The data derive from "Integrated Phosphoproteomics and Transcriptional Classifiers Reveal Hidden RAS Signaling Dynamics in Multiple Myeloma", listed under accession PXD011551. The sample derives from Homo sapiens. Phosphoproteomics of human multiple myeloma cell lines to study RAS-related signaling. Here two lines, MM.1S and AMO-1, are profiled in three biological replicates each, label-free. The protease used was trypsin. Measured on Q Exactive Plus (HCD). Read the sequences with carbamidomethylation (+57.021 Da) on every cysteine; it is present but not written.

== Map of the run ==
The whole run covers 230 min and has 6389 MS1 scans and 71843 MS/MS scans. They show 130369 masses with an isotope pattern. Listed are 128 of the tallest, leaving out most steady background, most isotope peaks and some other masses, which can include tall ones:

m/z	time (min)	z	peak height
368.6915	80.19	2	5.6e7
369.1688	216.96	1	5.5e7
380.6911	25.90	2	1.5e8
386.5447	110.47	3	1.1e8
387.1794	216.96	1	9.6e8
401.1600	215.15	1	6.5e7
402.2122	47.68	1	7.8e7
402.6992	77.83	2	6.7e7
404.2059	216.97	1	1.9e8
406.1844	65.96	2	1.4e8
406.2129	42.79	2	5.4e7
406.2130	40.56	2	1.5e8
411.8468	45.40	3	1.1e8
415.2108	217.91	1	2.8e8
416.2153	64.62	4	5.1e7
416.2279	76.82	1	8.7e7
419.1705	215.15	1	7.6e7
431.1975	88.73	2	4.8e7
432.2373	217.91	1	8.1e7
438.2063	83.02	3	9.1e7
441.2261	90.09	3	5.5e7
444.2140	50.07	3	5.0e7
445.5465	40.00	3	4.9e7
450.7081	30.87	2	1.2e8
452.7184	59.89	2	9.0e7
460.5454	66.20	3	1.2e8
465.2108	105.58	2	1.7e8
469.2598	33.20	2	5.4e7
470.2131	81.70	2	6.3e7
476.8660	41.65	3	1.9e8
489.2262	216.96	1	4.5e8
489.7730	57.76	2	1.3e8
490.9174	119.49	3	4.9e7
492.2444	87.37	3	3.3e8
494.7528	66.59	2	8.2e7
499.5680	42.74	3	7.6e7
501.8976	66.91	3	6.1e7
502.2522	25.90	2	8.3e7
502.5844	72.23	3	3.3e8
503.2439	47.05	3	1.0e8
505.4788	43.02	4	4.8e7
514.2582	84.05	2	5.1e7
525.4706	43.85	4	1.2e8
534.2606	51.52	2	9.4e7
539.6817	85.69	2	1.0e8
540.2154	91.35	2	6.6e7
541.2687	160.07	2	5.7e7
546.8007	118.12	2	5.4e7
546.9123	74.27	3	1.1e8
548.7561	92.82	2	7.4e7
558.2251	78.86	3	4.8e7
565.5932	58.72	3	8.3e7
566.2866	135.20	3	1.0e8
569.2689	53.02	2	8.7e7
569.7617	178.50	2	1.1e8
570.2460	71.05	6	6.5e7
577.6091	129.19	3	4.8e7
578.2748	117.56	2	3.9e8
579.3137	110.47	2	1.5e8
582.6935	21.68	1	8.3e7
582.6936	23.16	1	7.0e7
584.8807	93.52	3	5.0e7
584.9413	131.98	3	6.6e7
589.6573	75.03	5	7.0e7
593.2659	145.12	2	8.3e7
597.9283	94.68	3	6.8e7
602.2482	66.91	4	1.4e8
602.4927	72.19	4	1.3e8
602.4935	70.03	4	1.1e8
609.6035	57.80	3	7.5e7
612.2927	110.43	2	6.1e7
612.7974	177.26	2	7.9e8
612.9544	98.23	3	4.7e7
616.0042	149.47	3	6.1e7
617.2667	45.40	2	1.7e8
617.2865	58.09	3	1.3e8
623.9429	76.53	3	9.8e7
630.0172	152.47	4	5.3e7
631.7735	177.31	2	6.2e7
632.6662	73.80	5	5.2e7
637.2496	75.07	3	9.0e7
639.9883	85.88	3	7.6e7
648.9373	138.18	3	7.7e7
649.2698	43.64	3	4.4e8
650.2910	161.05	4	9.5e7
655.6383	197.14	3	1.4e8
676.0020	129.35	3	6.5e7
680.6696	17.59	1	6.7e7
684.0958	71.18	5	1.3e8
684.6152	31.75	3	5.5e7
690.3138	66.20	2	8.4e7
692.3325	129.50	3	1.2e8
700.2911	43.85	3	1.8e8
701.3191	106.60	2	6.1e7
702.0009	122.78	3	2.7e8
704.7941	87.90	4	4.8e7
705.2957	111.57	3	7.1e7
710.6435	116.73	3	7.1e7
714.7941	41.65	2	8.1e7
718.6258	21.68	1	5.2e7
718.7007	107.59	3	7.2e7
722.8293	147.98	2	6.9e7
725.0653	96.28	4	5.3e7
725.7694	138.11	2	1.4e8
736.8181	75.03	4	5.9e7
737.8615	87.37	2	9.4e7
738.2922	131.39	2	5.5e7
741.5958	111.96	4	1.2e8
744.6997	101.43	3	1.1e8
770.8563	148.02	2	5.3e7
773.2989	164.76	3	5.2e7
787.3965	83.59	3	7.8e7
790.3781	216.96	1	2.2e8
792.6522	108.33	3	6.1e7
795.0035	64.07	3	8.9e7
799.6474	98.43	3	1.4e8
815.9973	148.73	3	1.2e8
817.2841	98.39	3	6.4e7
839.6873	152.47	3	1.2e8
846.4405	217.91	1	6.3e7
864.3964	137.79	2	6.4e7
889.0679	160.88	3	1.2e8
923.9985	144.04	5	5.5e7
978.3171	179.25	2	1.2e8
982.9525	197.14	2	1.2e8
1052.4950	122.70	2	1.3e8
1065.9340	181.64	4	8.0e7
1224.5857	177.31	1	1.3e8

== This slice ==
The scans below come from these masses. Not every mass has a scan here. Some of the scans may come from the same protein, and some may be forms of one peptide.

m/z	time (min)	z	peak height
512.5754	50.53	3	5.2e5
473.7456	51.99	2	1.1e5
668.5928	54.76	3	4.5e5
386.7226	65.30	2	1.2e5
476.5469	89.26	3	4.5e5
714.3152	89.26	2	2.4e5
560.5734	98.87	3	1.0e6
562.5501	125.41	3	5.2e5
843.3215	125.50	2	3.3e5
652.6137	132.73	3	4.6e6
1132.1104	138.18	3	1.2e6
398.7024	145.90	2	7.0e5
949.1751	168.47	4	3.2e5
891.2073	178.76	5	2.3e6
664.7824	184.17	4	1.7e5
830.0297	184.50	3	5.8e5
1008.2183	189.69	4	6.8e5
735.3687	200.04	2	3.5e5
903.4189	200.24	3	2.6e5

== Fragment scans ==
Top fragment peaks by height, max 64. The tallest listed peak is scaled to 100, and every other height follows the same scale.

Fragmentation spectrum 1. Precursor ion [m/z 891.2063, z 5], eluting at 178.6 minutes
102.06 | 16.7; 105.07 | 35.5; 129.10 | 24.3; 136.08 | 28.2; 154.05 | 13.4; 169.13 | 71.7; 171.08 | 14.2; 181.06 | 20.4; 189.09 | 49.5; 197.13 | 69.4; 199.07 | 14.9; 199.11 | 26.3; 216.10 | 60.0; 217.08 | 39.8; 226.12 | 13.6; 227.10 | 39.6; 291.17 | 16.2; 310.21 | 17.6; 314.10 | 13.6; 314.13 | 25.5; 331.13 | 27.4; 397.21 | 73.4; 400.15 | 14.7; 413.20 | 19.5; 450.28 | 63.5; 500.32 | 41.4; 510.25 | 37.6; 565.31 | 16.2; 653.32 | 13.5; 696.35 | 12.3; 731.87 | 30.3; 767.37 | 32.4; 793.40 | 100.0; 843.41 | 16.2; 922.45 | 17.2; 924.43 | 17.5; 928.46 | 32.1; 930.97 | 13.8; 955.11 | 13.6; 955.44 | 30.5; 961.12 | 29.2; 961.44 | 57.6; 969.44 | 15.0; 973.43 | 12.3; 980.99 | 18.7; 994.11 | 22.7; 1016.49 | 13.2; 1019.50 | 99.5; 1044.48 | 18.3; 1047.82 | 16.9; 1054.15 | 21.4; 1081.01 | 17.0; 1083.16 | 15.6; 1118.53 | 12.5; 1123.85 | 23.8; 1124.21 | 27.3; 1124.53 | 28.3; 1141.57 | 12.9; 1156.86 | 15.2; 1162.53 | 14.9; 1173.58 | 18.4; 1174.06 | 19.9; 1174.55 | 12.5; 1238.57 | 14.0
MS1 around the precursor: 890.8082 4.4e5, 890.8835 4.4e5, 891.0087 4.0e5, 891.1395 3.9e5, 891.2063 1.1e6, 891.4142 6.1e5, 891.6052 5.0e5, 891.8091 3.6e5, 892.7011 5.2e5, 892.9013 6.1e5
Peptide call: SEPVINNDNPLES[+79.9663]NDEKEGQEATCSRPQIVPEPMDFRK picked at isotope +2
Assignment confidence: 45%
Also possible: SEPVINNDN[+0.9840]PLES[+79.9663]NDEKEGQEATCSRPQIVPEPMDFRK picked at isotope +1 (10%); SEPVINNDNPLES[+79.9663]NDEKEGQ[+0.9840]EATCSRPQIVPEPMDFRK picked at isotope +1 (10%); SEPVIN[+0.9840]NDNPLES[+79.9663]NDEKEGQEATCSRPQIVPEPMDFRK picked at isotope +1 (10%)
From: Nuclear autoantigen Sp-100 (SP100, P23497), if the peptide is right
Fragment annotation (first sequence):
- y3, 450.28
- y4, 565.31
- y5, 696.35
- y6, 793.40
- y6++, 397.21
- y7, 922.45
- y8, 1019.50
- y8++, 510.25
- y16++, 980.99
- y20++, 1173.58
- b2, 217.08
- b3, 314.13
- b4, 413.20
- y1-H2O, 129.10
- b2-H2O, 199.07
- a2, 189.09
- int(PVI), 310.21
- int(PVINND), 653.32
- imm E, 102.06

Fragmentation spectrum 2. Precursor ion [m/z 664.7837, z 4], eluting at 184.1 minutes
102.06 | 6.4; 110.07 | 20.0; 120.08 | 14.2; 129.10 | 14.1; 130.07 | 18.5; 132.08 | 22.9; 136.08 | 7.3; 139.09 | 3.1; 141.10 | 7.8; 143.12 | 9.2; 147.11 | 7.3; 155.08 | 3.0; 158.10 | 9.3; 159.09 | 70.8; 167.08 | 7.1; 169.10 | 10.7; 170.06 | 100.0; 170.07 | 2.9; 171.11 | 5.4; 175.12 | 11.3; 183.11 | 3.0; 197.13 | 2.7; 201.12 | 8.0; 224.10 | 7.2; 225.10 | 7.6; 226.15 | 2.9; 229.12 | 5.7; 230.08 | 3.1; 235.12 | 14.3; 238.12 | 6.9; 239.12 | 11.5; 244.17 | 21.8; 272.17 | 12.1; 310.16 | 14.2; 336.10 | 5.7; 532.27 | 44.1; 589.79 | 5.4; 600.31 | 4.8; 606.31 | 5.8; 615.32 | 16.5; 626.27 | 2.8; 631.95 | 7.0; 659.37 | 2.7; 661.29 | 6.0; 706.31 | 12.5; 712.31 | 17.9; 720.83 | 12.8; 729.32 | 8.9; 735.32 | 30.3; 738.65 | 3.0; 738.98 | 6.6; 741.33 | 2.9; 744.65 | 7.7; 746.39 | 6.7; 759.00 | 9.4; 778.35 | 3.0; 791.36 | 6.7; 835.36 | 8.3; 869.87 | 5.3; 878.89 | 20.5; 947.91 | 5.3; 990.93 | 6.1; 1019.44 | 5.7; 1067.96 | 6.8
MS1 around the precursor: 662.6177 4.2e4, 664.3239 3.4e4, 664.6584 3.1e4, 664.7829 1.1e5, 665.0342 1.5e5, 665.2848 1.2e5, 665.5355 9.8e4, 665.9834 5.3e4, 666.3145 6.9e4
Peptide call: WPAS[+79.9663]PGSHSNDDFDNWSTFRPR
Assignment confidence: 99%
From: Forkhead box protein O1 (FOXO1, Q12778)
Fragment annotation:
- y1, 175.12
- y2, 272.17
- y8++, 532.27
- y9++, 589.79
- y11++, 720.83
- y12++, 778.35
- y13++, 835.36
- y14++, 878.89
- y15+++, 631.95
- y16++, 990.93
- y17++, 1019.44
- y18++, 1067.96
- y18+++, 712.31
- y5-NH3, 659.37
- y6-NH3, 746.39
- y14-H2O++, 869.87
- int(PAS[+79.9663]), 336.10
- imm H, 110.07
- imm F, 120.08
- imm W, 159.09

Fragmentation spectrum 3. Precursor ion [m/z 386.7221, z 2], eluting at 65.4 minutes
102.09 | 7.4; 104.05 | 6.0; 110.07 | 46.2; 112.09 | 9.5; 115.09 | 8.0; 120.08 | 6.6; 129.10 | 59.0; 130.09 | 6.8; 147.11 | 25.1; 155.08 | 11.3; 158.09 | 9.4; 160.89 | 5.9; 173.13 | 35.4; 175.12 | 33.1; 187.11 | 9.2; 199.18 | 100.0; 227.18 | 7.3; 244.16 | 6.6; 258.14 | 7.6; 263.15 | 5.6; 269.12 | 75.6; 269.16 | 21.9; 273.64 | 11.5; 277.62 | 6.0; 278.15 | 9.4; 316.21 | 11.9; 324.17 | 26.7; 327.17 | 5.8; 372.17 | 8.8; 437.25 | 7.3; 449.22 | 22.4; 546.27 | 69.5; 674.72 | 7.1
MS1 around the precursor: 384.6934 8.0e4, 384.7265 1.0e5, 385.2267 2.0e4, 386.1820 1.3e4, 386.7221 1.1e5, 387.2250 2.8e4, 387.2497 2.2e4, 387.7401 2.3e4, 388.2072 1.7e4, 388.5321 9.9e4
Peptide call: ILPGNMK
Assignment confidence: 75%
From: Alanine--tRNA ligase, cytoplasmic (AARS1, P49588), if the peptide is right
Fragment annotation:
- y1, 147.11
- y2, 278.15
- y4, 449.22
- y5, 546.27
- y5++, 273.64
- b2, 227.18
- y1-H2O, 129.10
- y1-NH3, 130.09
- a2, 199.18
- int(PGN), 269.12
- imm M, 104.05

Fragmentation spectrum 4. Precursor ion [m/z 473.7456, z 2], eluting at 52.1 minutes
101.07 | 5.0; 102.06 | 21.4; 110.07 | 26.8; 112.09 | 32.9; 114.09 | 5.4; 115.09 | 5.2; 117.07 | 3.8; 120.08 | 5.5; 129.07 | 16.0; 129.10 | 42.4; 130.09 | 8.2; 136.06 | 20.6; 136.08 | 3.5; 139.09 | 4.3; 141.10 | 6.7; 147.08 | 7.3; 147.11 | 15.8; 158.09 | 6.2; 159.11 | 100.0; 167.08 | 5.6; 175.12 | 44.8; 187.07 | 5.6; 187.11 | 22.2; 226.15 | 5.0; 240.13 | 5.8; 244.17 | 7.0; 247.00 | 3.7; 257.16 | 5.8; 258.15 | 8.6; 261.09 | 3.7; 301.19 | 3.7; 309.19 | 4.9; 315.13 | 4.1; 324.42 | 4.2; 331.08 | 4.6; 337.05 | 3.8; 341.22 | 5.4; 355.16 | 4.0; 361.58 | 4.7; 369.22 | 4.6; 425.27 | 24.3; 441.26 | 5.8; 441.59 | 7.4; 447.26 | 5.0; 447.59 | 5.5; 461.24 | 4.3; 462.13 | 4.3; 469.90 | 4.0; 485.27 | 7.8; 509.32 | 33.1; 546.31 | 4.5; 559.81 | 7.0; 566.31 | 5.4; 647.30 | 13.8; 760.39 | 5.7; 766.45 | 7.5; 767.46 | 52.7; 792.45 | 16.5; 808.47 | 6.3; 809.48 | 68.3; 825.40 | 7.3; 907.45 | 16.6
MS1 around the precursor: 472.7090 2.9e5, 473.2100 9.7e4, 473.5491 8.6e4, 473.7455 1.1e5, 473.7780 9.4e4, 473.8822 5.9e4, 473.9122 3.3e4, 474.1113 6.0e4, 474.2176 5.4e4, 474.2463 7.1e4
Peptide call: SVLGEADQK
Assignment confidence: 75%
From: Alanine--tRNA ligase, cytoplasmic (AARS1, P49588), if the peptide is right
Fragment annotation:
- y1, 147.11
- y4, 461.24
- y6, 647.30
- y7, 760.39
- b2, 187.11
- y1-H2O, 129.10
- y1-NH3, 130.09
- y2-H2O, 257.16
- a2, 159.11
- int(ADQ), 315.13
- imm Q, 101.07
- imm E, 102.06

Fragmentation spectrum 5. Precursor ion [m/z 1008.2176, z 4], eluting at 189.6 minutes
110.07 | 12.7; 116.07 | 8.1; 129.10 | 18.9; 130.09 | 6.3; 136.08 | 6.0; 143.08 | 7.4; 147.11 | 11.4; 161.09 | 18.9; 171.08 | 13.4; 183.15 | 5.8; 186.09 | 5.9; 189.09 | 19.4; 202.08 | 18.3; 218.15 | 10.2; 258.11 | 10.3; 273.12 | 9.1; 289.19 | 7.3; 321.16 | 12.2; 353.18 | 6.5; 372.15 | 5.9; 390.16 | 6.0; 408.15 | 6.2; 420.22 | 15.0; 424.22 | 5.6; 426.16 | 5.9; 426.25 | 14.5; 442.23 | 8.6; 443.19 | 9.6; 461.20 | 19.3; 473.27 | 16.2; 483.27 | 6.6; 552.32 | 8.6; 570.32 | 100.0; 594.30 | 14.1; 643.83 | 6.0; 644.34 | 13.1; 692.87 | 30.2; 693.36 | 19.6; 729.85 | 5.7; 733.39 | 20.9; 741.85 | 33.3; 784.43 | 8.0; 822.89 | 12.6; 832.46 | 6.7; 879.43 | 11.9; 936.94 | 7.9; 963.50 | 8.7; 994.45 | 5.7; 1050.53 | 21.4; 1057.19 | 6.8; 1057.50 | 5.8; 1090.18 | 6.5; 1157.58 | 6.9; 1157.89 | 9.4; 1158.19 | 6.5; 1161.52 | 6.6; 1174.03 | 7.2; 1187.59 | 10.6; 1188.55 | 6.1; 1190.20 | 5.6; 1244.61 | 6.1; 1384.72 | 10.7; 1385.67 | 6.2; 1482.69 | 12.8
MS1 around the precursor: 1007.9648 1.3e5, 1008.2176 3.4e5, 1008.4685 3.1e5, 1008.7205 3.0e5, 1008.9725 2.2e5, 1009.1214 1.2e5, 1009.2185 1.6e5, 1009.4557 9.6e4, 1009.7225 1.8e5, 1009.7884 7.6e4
Peptide call: TSSNASTISGRLS[+79.9663]PIMTEQDDLGEGDVHSMVYPPSAAK picked at isotope +1
Assignment confidence: 55%
Also possible: TSSNASTIS[+79.9663]GRLSPIMTEQDDLGEGDVHSMVYPPSAAK picked at isotope +1 (20%); TSSNAST[+79.9663]ISGRLSPIMTEQDDLGEGDVHSMVYPPSAAK picked at isotope +1 (10%); TSSNAS[+79.9663]TISGRLSPIMTEQDDLGEGDVHSMVYPPSAAK picked at isotope +1 (5%)
From: Forkhead box protein O1 (FOXO1, Q12778)
Fragment annotation (first sequence):
- y1, 147.11
- y2, 218.15
- y3, 289.19
- y5, 473.27
- y6, 570.32
- y7, 733.39
- y8, 832.46
- y9, 963.50
- y10, 1050.53
- y11, 1187.59
- y11++, 594.30
- y12++, 643.83
- y14++, 729.85
- y16++, 822.89
- y17++, 879.43
- y18++, 936.94
- y19++, 994.45
- y33+++, 1190.20
- b2, 189.09
- b4, 390.16
- b5, 461.20
- y1-H2O, 129.10
- y1-NH3, 130.09
- y6-H2O, 552.32
- b2-H2O, 171.08
- b3-H2O, 258.11
- b4-H2O, 372.15
- b5-H2O, 443.19
- b12-H2O, 1157.58
- b13-H3PO4, 1244.61
- a2, 161.09
- int(AA), 143.08
- int(NA), 186.09
- int(SN), 202.08
- int(SNA), 273.12
- int(PPSA), 353.18
- int(PPSAA), 424.22
- imm H, 110.07
- imm Y, 136.08
- y12++ 13C, 644.34

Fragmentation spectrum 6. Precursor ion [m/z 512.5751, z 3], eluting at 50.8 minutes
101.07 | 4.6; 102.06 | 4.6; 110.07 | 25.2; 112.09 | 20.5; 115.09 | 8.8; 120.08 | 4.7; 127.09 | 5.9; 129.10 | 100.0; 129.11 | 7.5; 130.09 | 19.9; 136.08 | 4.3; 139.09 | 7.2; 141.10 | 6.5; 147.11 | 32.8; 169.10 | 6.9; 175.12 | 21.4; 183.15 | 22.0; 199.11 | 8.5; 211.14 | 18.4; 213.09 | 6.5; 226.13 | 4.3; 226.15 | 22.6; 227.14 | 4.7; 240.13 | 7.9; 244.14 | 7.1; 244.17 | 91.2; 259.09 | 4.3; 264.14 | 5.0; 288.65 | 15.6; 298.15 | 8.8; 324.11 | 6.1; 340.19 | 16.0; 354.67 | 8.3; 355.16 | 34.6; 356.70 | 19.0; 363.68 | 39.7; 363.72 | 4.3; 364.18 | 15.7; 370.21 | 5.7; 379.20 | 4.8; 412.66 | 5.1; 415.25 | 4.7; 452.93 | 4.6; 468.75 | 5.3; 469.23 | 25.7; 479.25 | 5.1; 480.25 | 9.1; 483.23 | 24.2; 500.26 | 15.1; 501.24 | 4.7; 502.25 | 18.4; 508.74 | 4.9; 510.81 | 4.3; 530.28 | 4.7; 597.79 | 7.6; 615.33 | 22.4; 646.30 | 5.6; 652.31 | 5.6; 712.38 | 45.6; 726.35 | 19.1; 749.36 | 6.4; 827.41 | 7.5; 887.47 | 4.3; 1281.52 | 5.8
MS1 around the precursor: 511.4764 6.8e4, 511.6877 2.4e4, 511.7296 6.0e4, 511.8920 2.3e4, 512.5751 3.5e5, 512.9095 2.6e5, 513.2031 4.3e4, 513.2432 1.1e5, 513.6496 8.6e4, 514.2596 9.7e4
Peptide call: RS[+79.9663]EQKDPLEEPK
Assignment confidence: 99%
From: Ubiquitin carboxyl-terminal hydrolase 42 (USP42, Q9H9J4)
Fragment annotation:
- y1, 147.11
- y2, 244.17
- y4, 502.25
- y5, 615.33
- y6, 712.38
- y6++, 356.70
- y7, 827.41
- b2, 324.11
- b6++, 412.66
- y1-H2O, 129.10
- y1-NH3, 130.09
- y2-H2O, 226.15
- y2-NH3, 227.14
- b4-H3PO4, 483.23
- b6-H3PO4, 726.35
- b6-H3PO4++, 363.68
- b8-H3PO4++, 468.75
- b10-H3PO4++, 597.79
- a1, 129.11
- int(PL-CO), 183.15
- int(PL), 211.14
- int(DP), 213.09
- int(EE), 259.09
- int(PLE), 340.19
- int(PLEE), 469.23
- imm Q, 101.07
- imm E, 102.06
- imm R-NH3, 112.09

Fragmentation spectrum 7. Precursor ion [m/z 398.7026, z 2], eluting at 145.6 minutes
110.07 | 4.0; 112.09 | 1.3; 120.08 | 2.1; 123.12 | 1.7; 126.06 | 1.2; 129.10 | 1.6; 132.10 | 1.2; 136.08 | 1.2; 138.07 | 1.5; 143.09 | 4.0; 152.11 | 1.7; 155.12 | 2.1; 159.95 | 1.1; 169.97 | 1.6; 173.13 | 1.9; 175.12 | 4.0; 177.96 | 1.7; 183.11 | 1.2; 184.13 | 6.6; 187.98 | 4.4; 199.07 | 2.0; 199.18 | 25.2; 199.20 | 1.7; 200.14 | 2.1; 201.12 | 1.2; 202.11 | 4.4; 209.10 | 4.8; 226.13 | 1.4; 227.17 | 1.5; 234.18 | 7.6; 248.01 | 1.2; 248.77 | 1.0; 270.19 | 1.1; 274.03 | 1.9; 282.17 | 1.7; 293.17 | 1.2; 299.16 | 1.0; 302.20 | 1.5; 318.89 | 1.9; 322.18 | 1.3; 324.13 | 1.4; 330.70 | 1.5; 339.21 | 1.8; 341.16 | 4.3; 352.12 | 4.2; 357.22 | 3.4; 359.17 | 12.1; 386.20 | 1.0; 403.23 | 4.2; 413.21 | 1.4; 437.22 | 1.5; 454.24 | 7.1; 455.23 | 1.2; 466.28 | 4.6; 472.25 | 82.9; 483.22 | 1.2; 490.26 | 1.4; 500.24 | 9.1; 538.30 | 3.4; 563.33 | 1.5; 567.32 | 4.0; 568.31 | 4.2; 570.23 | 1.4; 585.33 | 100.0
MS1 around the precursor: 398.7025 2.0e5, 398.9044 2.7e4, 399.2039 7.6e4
Peptide call: LIS[+79.9663]GQAK
Assignment confidence: 90%
From: PCNA-interacting partner (PARPBP, Q9NWS1)
Fragment annotation:
- y4, 403.23
- y5, 570.23
- b2, 227.17
- y1-H2O, 129.10
- y2-H2O, 200.14
- y2-NH3, 201.12
- y4-NH3, 386.20
- y5-H3PO4, 472.25
- y6-H3PO4, 585.33
- y6-H3PO4++, 293.17
- a2, 199.18

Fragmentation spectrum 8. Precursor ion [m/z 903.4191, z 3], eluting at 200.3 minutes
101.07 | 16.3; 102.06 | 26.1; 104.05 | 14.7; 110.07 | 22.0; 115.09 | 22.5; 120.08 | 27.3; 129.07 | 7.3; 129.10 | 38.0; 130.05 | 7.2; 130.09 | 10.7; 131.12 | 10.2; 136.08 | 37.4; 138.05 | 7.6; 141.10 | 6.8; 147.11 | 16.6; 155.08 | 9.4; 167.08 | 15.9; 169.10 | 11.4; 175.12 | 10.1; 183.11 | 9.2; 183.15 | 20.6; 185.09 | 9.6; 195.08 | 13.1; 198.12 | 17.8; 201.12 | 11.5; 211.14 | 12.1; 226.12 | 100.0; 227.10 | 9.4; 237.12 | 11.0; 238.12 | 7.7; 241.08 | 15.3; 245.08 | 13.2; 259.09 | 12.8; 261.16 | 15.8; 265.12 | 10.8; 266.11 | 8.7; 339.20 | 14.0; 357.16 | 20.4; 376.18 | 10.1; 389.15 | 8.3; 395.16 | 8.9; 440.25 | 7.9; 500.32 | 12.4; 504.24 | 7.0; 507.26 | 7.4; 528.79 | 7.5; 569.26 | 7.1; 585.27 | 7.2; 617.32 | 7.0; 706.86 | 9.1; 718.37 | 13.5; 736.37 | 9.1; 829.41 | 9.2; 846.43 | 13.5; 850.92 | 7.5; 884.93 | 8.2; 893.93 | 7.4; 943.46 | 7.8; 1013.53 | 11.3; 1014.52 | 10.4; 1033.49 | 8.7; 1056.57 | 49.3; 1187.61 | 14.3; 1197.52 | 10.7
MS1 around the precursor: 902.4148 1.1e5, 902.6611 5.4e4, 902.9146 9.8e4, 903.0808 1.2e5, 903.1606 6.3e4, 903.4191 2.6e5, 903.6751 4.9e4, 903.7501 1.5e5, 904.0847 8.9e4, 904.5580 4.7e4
Peptide call: YTYGQSSMS[+79.9663]PLPQMPIQTLQDNK picked at isotope +1
Assignment confidence: 65%
Also possible: YTYGQS[+79.9663]SMSPLPQMPIQTLQDNK picked at isotope +1 (10%); YTYGQSS[+79.9663]MSPLPQMPIQTLQDNK picked at isotope +1 (10%)
From: Forkhead box protein O1 (FOXO1, Q12778)
Fragment annotation (first sequence):
- y1, 147.11
- y2, 261.16
- y3, 376.18
- y4, 504.24
- y5, 617.32
- y6, 718.37
- y7, 846.43
- y9, 1056.57
- y9++, 528.79
- y10, 1187.61
- y12++, 706.86
- b2, 265.12
- y1-H2O, 129.10
- y1-NH3, 130.09
- y7-NH3, 829.41
- b11-H3PO4, 1197.52
- a2, 237.12
- int(LPQ), 339.20
- int(PQM), 357.16
- int(PIQT), 440.25
- imm Q, 101.07
- imm M, 104.05
- imm Y, 136.08

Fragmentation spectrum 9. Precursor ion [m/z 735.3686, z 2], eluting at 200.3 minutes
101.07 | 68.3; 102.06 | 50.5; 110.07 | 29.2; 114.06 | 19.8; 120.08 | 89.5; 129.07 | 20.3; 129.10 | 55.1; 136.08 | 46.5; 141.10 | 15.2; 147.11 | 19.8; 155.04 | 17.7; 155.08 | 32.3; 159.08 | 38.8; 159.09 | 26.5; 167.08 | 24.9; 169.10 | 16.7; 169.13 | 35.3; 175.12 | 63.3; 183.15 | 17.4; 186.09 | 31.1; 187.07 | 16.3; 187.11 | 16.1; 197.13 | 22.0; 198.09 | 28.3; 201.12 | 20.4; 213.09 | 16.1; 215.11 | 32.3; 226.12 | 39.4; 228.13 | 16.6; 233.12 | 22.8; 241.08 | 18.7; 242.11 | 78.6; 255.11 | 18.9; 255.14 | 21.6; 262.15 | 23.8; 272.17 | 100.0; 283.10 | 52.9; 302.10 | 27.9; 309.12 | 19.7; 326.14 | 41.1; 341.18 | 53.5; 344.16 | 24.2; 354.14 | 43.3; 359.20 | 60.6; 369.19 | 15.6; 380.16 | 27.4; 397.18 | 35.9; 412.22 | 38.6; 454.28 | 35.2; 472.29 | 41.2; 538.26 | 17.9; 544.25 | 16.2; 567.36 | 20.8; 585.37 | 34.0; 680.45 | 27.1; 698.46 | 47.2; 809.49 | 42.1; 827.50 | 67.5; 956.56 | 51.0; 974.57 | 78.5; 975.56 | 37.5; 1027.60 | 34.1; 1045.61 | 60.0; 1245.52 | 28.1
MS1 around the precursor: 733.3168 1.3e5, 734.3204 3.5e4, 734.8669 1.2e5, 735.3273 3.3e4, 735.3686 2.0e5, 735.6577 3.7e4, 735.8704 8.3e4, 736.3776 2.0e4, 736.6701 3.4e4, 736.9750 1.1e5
Peptide call: unidentified

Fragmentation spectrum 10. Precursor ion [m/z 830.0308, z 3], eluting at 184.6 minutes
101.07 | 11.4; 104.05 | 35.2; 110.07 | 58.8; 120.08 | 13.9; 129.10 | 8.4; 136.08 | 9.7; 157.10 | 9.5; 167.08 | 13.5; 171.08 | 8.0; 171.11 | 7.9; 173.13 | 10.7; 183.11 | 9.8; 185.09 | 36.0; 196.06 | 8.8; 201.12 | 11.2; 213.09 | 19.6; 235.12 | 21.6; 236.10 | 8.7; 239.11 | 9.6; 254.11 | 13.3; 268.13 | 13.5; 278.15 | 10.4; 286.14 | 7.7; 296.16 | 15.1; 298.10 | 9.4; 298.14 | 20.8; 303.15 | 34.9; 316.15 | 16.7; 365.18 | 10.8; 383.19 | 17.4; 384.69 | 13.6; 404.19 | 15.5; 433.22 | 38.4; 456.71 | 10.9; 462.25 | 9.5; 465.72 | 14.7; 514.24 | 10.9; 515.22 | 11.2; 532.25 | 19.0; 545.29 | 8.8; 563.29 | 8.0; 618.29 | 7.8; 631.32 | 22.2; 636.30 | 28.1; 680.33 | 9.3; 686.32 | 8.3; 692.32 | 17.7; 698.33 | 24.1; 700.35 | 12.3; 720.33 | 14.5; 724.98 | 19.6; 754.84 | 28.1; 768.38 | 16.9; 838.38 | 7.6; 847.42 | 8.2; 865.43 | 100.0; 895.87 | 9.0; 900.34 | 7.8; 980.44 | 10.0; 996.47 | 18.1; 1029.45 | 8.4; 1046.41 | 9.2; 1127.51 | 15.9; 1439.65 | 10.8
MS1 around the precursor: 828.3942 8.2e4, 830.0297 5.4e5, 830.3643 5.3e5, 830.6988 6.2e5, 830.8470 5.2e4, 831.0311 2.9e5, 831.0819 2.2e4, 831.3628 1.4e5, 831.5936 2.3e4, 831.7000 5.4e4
Peptide call: LSDPPTSPSS[+79.9663]PSQMMPHVQTHF
Assignment confidence: 95%
From: Myotubularin (MTM1, Q13496)
Fragment annotation:
- y2, 303.15
- y3, 404.19
- y4, 532.25
- y5, 631.32
- y6, 768.38
- y6++, 384.69
- y7, 865.43
- y7++, 433.22
- y8, 996.47
- y9, 1127.51
- y12, 1439.65
- y12++, 720.33
- y15++, 895.87
- y19+++, 724.98
- b2, 201.12
- b3, 316.15
- b7, 698.33
- y4-H2O, 514.24
- y4-NH3, 515.22
- y7-H2O, 847.42
- y13-H3PO4++, 754.84
- b2-H2O, 183.11
- b3-H2O, 298.14
- b7-H2O, 680.33
- a2, 173.13
- int(SP-CO), 157.10
- int(SP-H2O), 167.08
- int(SP), 185.09
- int(DP), 213.09
- int(PH), 235.12
- int(TH), 239.11
- int(PTS-H2O), 268.13
- int(PPT-H2O), 278.15
- int(PTS), 286.14
- int(PPT), 296.16
- int(PPTS), 383.19
- int(PHVQ), 462.25
- int(PHVQT), 563.29
- int(PHVQTH), 700.35
- imm Q, 101.07
- imm M, 104.05
- imm H, 110.07
- imm F, 120.08

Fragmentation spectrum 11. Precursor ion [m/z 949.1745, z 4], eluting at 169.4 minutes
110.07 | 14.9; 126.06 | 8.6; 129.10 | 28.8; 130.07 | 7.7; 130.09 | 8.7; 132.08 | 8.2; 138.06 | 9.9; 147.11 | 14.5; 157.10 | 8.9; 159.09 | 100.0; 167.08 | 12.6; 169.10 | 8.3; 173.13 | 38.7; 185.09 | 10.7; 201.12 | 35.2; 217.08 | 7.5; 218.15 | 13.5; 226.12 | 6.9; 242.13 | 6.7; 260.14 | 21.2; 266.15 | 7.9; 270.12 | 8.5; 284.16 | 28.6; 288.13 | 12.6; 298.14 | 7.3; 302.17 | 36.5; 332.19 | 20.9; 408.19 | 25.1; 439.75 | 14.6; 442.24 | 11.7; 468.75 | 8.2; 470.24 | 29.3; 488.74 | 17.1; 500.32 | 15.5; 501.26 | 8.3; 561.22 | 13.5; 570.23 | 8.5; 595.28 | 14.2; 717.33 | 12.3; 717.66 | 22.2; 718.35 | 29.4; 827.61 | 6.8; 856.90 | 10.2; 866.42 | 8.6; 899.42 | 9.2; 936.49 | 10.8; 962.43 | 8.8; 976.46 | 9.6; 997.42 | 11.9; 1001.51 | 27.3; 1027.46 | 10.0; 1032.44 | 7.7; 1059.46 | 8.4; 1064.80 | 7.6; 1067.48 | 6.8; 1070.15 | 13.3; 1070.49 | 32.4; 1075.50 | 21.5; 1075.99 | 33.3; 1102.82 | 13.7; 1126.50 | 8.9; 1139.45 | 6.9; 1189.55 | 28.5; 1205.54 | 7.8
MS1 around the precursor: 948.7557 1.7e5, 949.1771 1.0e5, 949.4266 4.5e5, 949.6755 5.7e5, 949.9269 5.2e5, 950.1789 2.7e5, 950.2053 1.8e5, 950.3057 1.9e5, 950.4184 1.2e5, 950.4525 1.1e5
Peptide call: SLTWPPSGS[+79.9663]PSHAGTTPPENGLSEHPCETEQINAK
Assignment confidence: 45%
Also possible: SLTWPPSGSPSHAGTT[+79.9663]PPENGLSEHPCETEQINAK (20%); SLTWPPS[+79.9663]GSPSHAGTTPPENGLSEHPCETEQINAK (10%); SLTWPPSGSPS[+79.9663]HAGTTPPENGLSEHPCETEQINAK (10%)
From: Nuclear autoantigen Sp-100 (SP100, P23497)
Fragment annotation (first sequence):
- y1, 147.11
- y2, 218.15
- y3, 332.19
- y10, 1189.55
- y10++, 595.28
- y15++, 856.90
- y19++, 1075.50
- y19+++, 717.33
- y31+++, 1102.82
- b2, 201.12
- b3, 302.17
- b22++, 1126.50
- y1-H2O, 129.10
- y1-NH3, 130.09
- b3-H2O, 284.16
- b4-H2O, 470.24
- b20-H2O++, 1032.44
- a2, 173.13
- int(PS-CO), 157.10
- int(PS-H2O), 167.08
- int(PS), 185.09
- int(SE), 217.08
- int(TW-CO), 260.14
- int(TW-H2O), 270.12
- int(TW), 288.13
- imm H, 110.07
- imm W, 159.09
- y19+++ 13C, 717.66

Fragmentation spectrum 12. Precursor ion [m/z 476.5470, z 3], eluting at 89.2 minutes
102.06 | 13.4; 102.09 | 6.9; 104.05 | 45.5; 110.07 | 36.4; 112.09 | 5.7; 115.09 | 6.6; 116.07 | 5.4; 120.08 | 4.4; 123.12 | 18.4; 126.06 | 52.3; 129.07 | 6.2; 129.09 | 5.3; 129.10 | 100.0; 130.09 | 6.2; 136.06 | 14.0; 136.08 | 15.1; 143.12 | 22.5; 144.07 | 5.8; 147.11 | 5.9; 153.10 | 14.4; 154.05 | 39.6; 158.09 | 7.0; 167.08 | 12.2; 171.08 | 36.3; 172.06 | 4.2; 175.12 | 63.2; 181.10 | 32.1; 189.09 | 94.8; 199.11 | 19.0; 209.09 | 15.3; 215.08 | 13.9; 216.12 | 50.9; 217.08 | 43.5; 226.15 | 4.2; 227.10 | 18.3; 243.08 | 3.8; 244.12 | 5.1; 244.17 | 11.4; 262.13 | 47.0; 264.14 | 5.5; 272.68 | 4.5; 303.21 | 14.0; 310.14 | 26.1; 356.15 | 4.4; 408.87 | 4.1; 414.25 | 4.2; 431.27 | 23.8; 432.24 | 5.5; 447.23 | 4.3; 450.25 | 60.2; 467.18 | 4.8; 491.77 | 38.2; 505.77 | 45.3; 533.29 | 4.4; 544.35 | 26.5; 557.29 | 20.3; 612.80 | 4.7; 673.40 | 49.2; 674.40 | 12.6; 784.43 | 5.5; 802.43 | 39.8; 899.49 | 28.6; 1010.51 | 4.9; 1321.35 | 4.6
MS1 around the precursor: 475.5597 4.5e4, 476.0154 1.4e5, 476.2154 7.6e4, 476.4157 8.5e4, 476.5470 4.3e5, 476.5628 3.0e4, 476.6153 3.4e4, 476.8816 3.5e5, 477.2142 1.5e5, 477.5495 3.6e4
Peptide call: SEMT[+79.9663]PEELQKR
Assignment confidence: 99%
From: Small nuclear ribonucleoprotein Sm D2 (SNRPD2, P62316)
Fragment annotation:
- y1, 175.12
- y2, 303.21
- y3, 431.27
- y4, 544.35
- y4++, 272.68
- y5, 673.40
- y6, 802.43
- y7, 899.49
- y7++, 450.25
- b2, 217.08
- y1-NH3, 158.09
- y3-NH3, 414.25
- y6-H2O, 784.43
- y8-H3PO4++, 491.77
- y9-H3PO4++, 557.29
- a2, 189.09
- int(PE-CO), 199.11
- int(PE-H2O), 209.09
- int(PE), 227.10
- int(PEE), 356.15
- imm E, 102.06
- imm M, 104.05
- imm R-NH3, 112.09

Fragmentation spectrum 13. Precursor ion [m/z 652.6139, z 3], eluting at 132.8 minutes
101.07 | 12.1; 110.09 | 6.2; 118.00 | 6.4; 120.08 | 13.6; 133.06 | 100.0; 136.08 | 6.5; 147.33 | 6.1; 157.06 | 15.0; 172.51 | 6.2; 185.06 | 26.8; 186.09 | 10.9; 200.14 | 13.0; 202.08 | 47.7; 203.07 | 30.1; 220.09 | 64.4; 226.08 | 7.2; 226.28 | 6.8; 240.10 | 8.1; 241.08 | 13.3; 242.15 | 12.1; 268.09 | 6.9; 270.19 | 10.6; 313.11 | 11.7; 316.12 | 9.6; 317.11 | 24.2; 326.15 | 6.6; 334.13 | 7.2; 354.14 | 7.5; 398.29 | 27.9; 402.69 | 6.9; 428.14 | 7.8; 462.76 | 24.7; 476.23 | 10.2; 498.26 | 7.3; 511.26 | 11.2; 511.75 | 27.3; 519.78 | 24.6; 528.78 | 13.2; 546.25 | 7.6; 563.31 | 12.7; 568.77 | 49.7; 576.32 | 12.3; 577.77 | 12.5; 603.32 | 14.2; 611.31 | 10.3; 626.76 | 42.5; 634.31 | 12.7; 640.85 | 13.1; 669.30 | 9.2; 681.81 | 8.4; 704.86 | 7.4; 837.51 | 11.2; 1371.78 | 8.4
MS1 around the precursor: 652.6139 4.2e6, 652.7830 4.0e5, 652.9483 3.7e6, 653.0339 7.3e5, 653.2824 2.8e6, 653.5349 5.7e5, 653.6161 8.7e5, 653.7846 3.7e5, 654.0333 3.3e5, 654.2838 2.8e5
Peptide call: RLKS[+79.9663]STS[+79.9663]FANIQENSN
Assignment confidence: 30%
Also possible: RLKSS[+79.9663]TS[+79.9663]FANIQENSN (25%); RLKSST[+79.9663]S[+79.9663]FANIQENSN (15%); RLKS[+79.9663]ST[+79.9663]SFANIQENSN (10%)
From: Osteopetrosis-associated transmembrane protein 1 (OSTM1, Q86WC4), if the peptide is right
Fragment annotation (first sequence):
- y1, 133.06
- y2, 220.09
- y3, 334.13
- b2, 270.19
- b3, 398.29
- b10++, 626.76
- y2-H2O, 202.08
- y2-NH3, 203.07
- y3-H2O, 316.12
- y3-NH3, 317.11
- b5-H2O, 634.31
- b10-H3PO4++, 577.77
- int(AN), 186.09
- int(IQ), 242.15
- imm Q, 101.07
- imm F, 120.08

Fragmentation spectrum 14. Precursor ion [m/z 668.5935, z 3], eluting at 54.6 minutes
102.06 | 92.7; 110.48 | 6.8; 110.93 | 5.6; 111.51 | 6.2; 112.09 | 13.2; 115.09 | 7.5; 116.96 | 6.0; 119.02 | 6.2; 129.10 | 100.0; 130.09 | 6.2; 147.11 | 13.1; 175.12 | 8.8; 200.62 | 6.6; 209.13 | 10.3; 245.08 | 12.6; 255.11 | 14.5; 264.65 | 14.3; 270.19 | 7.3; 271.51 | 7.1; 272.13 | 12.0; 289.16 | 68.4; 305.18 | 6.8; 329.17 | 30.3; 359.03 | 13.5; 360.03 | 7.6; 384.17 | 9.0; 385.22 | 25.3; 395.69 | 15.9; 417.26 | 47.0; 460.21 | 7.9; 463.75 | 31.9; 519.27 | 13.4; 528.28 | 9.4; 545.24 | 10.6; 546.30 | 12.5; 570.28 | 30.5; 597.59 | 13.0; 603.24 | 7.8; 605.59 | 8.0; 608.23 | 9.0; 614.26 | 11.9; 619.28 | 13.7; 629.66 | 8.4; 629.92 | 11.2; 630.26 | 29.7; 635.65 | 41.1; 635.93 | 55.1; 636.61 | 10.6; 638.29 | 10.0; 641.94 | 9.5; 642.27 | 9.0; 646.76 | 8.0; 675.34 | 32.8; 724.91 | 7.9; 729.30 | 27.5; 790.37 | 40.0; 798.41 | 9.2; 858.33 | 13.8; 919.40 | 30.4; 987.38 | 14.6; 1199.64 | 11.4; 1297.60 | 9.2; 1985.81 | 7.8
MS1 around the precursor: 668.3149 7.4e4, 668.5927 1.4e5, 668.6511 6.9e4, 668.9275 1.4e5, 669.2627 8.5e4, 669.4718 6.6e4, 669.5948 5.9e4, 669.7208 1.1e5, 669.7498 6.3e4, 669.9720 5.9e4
Peptide call: DRICS[+79.9663]DEEEDEEKGGR
Assignment confidence: 99%
From: Ubinuclein-1 (UBN1, Q9NPG3)
Fragment annotation:
- y1, 175.12
- y3, 289.16
- y4, 417.26
- y4++, 209.13
- y5, 546.30
- y6, 675.34
- y7, 790.37
- y7++, 395.69
- y8, 919.40
- y8++, 460.21
- y11++, 646.76
- b2, 272.13
- b3, 385.22
- b4, 545.24
- y4-NH3++, 200.62
- y5-H2O, 528.28
- y5-H2O++, 264.65
- y6-H2O++, 329.17
- b2-NH3, 255.11
- b5-H3PO4, 614.26
- b6-H3PO4, 729.30
- b7-H3PO4, 858.33
- b8-H3PO4, 987.38
- p-H3PO4+++, 635.93
- int(DE), 245.08
- int(RI), 270.19
- imm E, 102.06
- imm R-NH3, 112.09

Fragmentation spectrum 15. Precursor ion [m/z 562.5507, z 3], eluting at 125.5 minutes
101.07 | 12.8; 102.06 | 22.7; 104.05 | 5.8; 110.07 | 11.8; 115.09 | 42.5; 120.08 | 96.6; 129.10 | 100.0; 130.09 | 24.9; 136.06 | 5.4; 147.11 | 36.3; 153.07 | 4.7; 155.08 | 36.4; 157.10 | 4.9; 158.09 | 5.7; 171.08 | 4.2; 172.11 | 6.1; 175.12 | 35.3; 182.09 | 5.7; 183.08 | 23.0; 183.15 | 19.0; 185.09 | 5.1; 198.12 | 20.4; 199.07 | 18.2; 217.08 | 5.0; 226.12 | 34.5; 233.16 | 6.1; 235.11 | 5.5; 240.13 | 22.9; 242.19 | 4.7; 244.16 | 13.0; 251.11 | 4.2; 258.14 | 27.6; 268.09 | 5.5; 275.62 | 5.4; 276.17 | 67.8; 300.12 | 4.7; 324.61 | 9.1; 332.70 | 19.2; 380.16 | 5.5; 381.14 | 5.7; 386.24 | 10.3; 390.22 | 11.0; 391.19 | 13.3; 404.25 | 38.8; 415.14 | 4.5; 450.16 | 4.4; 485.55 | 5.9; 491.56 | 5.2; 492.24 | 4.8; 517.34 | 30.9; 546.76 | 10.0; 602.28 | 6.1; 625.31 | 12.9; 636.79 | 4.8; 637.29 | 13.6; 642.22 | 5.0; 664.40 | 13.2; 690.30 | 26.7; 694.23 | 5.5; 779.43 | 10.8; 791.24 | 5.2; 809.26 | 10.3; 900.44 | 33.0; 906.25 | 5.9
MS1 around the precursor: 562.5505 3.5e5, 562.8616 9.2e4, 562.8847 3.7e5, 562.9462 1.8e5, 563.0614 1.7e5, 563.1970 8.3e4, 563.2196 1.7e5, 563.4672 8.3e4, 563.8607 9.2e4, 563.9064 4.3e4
Peptide call: QAS[+79.9663]ES[+79.9663]EDDFIKEK
Assignment confidence: 99%
From: Ubinuclein-1 (UBN1, Q9NPG3)
Fragment annotation:
- y1, 147.11
- y3, 404.25
- y4, 517.34
- y5, 664.40
- y5++, 332.70
- y6, 779.43
- y6++, 390.22
- y1-H2O, 129.10
- y1-NH3, 130.09
- y2-H2O, 258.14
- y3-H2O, 386.24
- y9-H3PO4++, 546.76
- b2-H2O, 182.09
- b2-NH3, 183.08
- a1, 101.07
- a2, 172.11
- imm E, 102.06
- imm F, 120.08

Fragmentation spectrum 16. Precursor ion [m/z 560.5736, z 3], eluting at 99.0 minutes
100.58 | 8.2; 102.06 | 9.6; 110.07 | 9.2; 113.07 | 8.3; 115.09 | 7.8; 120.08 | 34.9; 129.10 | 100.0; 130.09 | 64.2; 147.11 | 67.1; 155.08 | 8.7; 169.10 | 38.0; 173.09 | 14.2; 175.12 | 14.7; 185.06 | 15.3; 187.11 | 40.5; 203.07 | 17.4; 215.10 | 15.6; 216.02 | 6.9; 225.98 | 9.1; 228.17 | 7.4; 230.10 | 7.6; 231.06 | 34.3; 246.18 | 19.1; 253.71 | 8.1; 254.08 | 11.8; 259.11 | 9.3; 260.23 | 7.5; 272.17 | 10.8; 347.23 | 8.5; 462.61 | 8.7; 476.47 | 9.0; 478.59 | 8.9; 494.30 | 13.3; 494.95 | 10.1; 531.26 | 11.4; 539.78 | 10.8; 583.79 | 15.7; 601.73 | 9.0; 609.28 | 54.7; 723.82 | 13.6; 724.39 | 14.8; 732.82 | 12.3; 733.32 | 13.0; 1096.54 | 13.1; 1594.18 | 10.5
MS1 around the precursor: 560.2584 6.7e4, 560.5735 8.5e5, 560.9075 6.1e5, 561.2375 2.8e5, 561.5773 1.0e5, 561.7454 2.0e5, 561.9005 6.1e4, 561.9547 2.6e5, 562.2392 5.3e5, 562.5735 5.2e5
Peptide call: VDDS[+79.9663]SEDKTEFTVK
Assignment confidence: 50%
Also possible: VDDSS[+79.9663]EDKTEFTVK (45%)
From: Alanine--tRNA ligase, cytoplasmic (AARS1, P49588)
Fragment annotation (first sequence):
- y1, 147.11
- y2, 246.18
- y3, 347.23
- y4, 494.30
- y6, 724.39
- y9, 1096.54
- y12++, 733.32
- b2, 215.10
- y1-H2O, 129.10
- y1-NH3, 130.09
- y2-H2O, 228.17
- y9-H2O++, 539.78
- y10-NH3++, 583.79
- a2, 187.11
- imm E, 102.06
- imm F, 120.08

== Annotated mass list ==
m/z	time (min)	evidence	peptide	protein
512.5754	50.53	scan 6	RS[+79.9663]EQKDPLEEPK	USP42
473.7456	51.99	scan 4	SVLGEADQK (uncertain)	AARS1, if the peptide is right
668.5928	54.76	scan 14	DRICS[+79.9663]DEEEDEEKGGR	UBN1
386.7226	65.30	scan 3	ILPGNMK (uncertain)	AARS1, if the peptide is right
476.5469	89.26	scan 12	SEMT[+79.9663]PEELQKR	SNRPD2
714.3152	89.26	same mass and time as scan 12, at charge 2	SEMT[+79.9663]PEELQKR	SNRPD2
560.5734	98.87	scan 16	VDDS[+79.9663]SEDKTEFTVK (site uncertain)	AARS1
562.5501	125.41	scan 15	QAS[+79.9663]ES[+79.9663]EDDFIKEK	UBN1
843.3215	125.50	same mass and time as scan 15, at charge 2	QAS[+79.9663]ES[+79.9663]EDDFIKEK	UBN1
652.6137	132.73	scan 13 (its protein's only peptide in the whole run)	RLKS[+79.9663]STS[+79.9663]FANIQENSN (only a guess)	OSTM1, if the peptide is right (rests on one peptide)
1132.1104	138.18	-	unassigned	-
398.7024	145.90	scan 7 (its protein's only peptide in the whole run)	LIS[+79.9663]GQAK	PARPBP (rests on one peptide)
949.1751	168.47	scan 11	SLTWPPSGS[+79.9663]PSHAGTTPPENGLSEHPCETEQINAK (site uncertain)	SP100
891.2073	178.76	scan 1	SEPVINNDNPLES[+79.9663]NDEKEGQEATCSRPQIVPEPMDFRK picked at isotope +2 (only a guess)	SP100, if the peptide is right
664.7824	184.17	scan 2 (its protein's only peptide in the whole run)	WPAS[+79.9663]PGSHSNDDFDNWSTFRPR	FOXO1 (rests on one peptide)
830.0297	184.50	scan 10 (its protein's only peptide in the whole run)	LSDPPTSPSS[+79.9663]PSQMMPHVQTHF	MTM1 (rests on one peptide)
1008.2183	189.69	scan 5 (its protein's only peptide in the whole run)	TSSNASTISGRLS[+79.9663]PIMTEQDDLGEGDVHSMVYPPSAAK picked at isotope +1 (site uncertain)	FOXO1 (rests on one peptide)
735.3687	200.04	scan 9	unassigned	-
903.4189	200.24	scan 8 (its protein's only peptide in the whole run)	YTYGQSSMS[+79.9663]PLPQMPIQTLQDNK picked at isotope +1 (site uncertain)	FOXO1 (rests on one peptide)

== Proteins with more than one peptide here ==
- Scans 2, 5 and 8: 3 peptides of Forkhead box protein O1 (FOXO1, Q12778). These scans cover residues 295-354 and 424-446 of its 655 residues.
- Scans 14 and 15: 2 peptides of Ubinuclein-1 (UBN1, Q9NPG3). These scans cover residues 171-183 and 489-504 of its 1134 residues.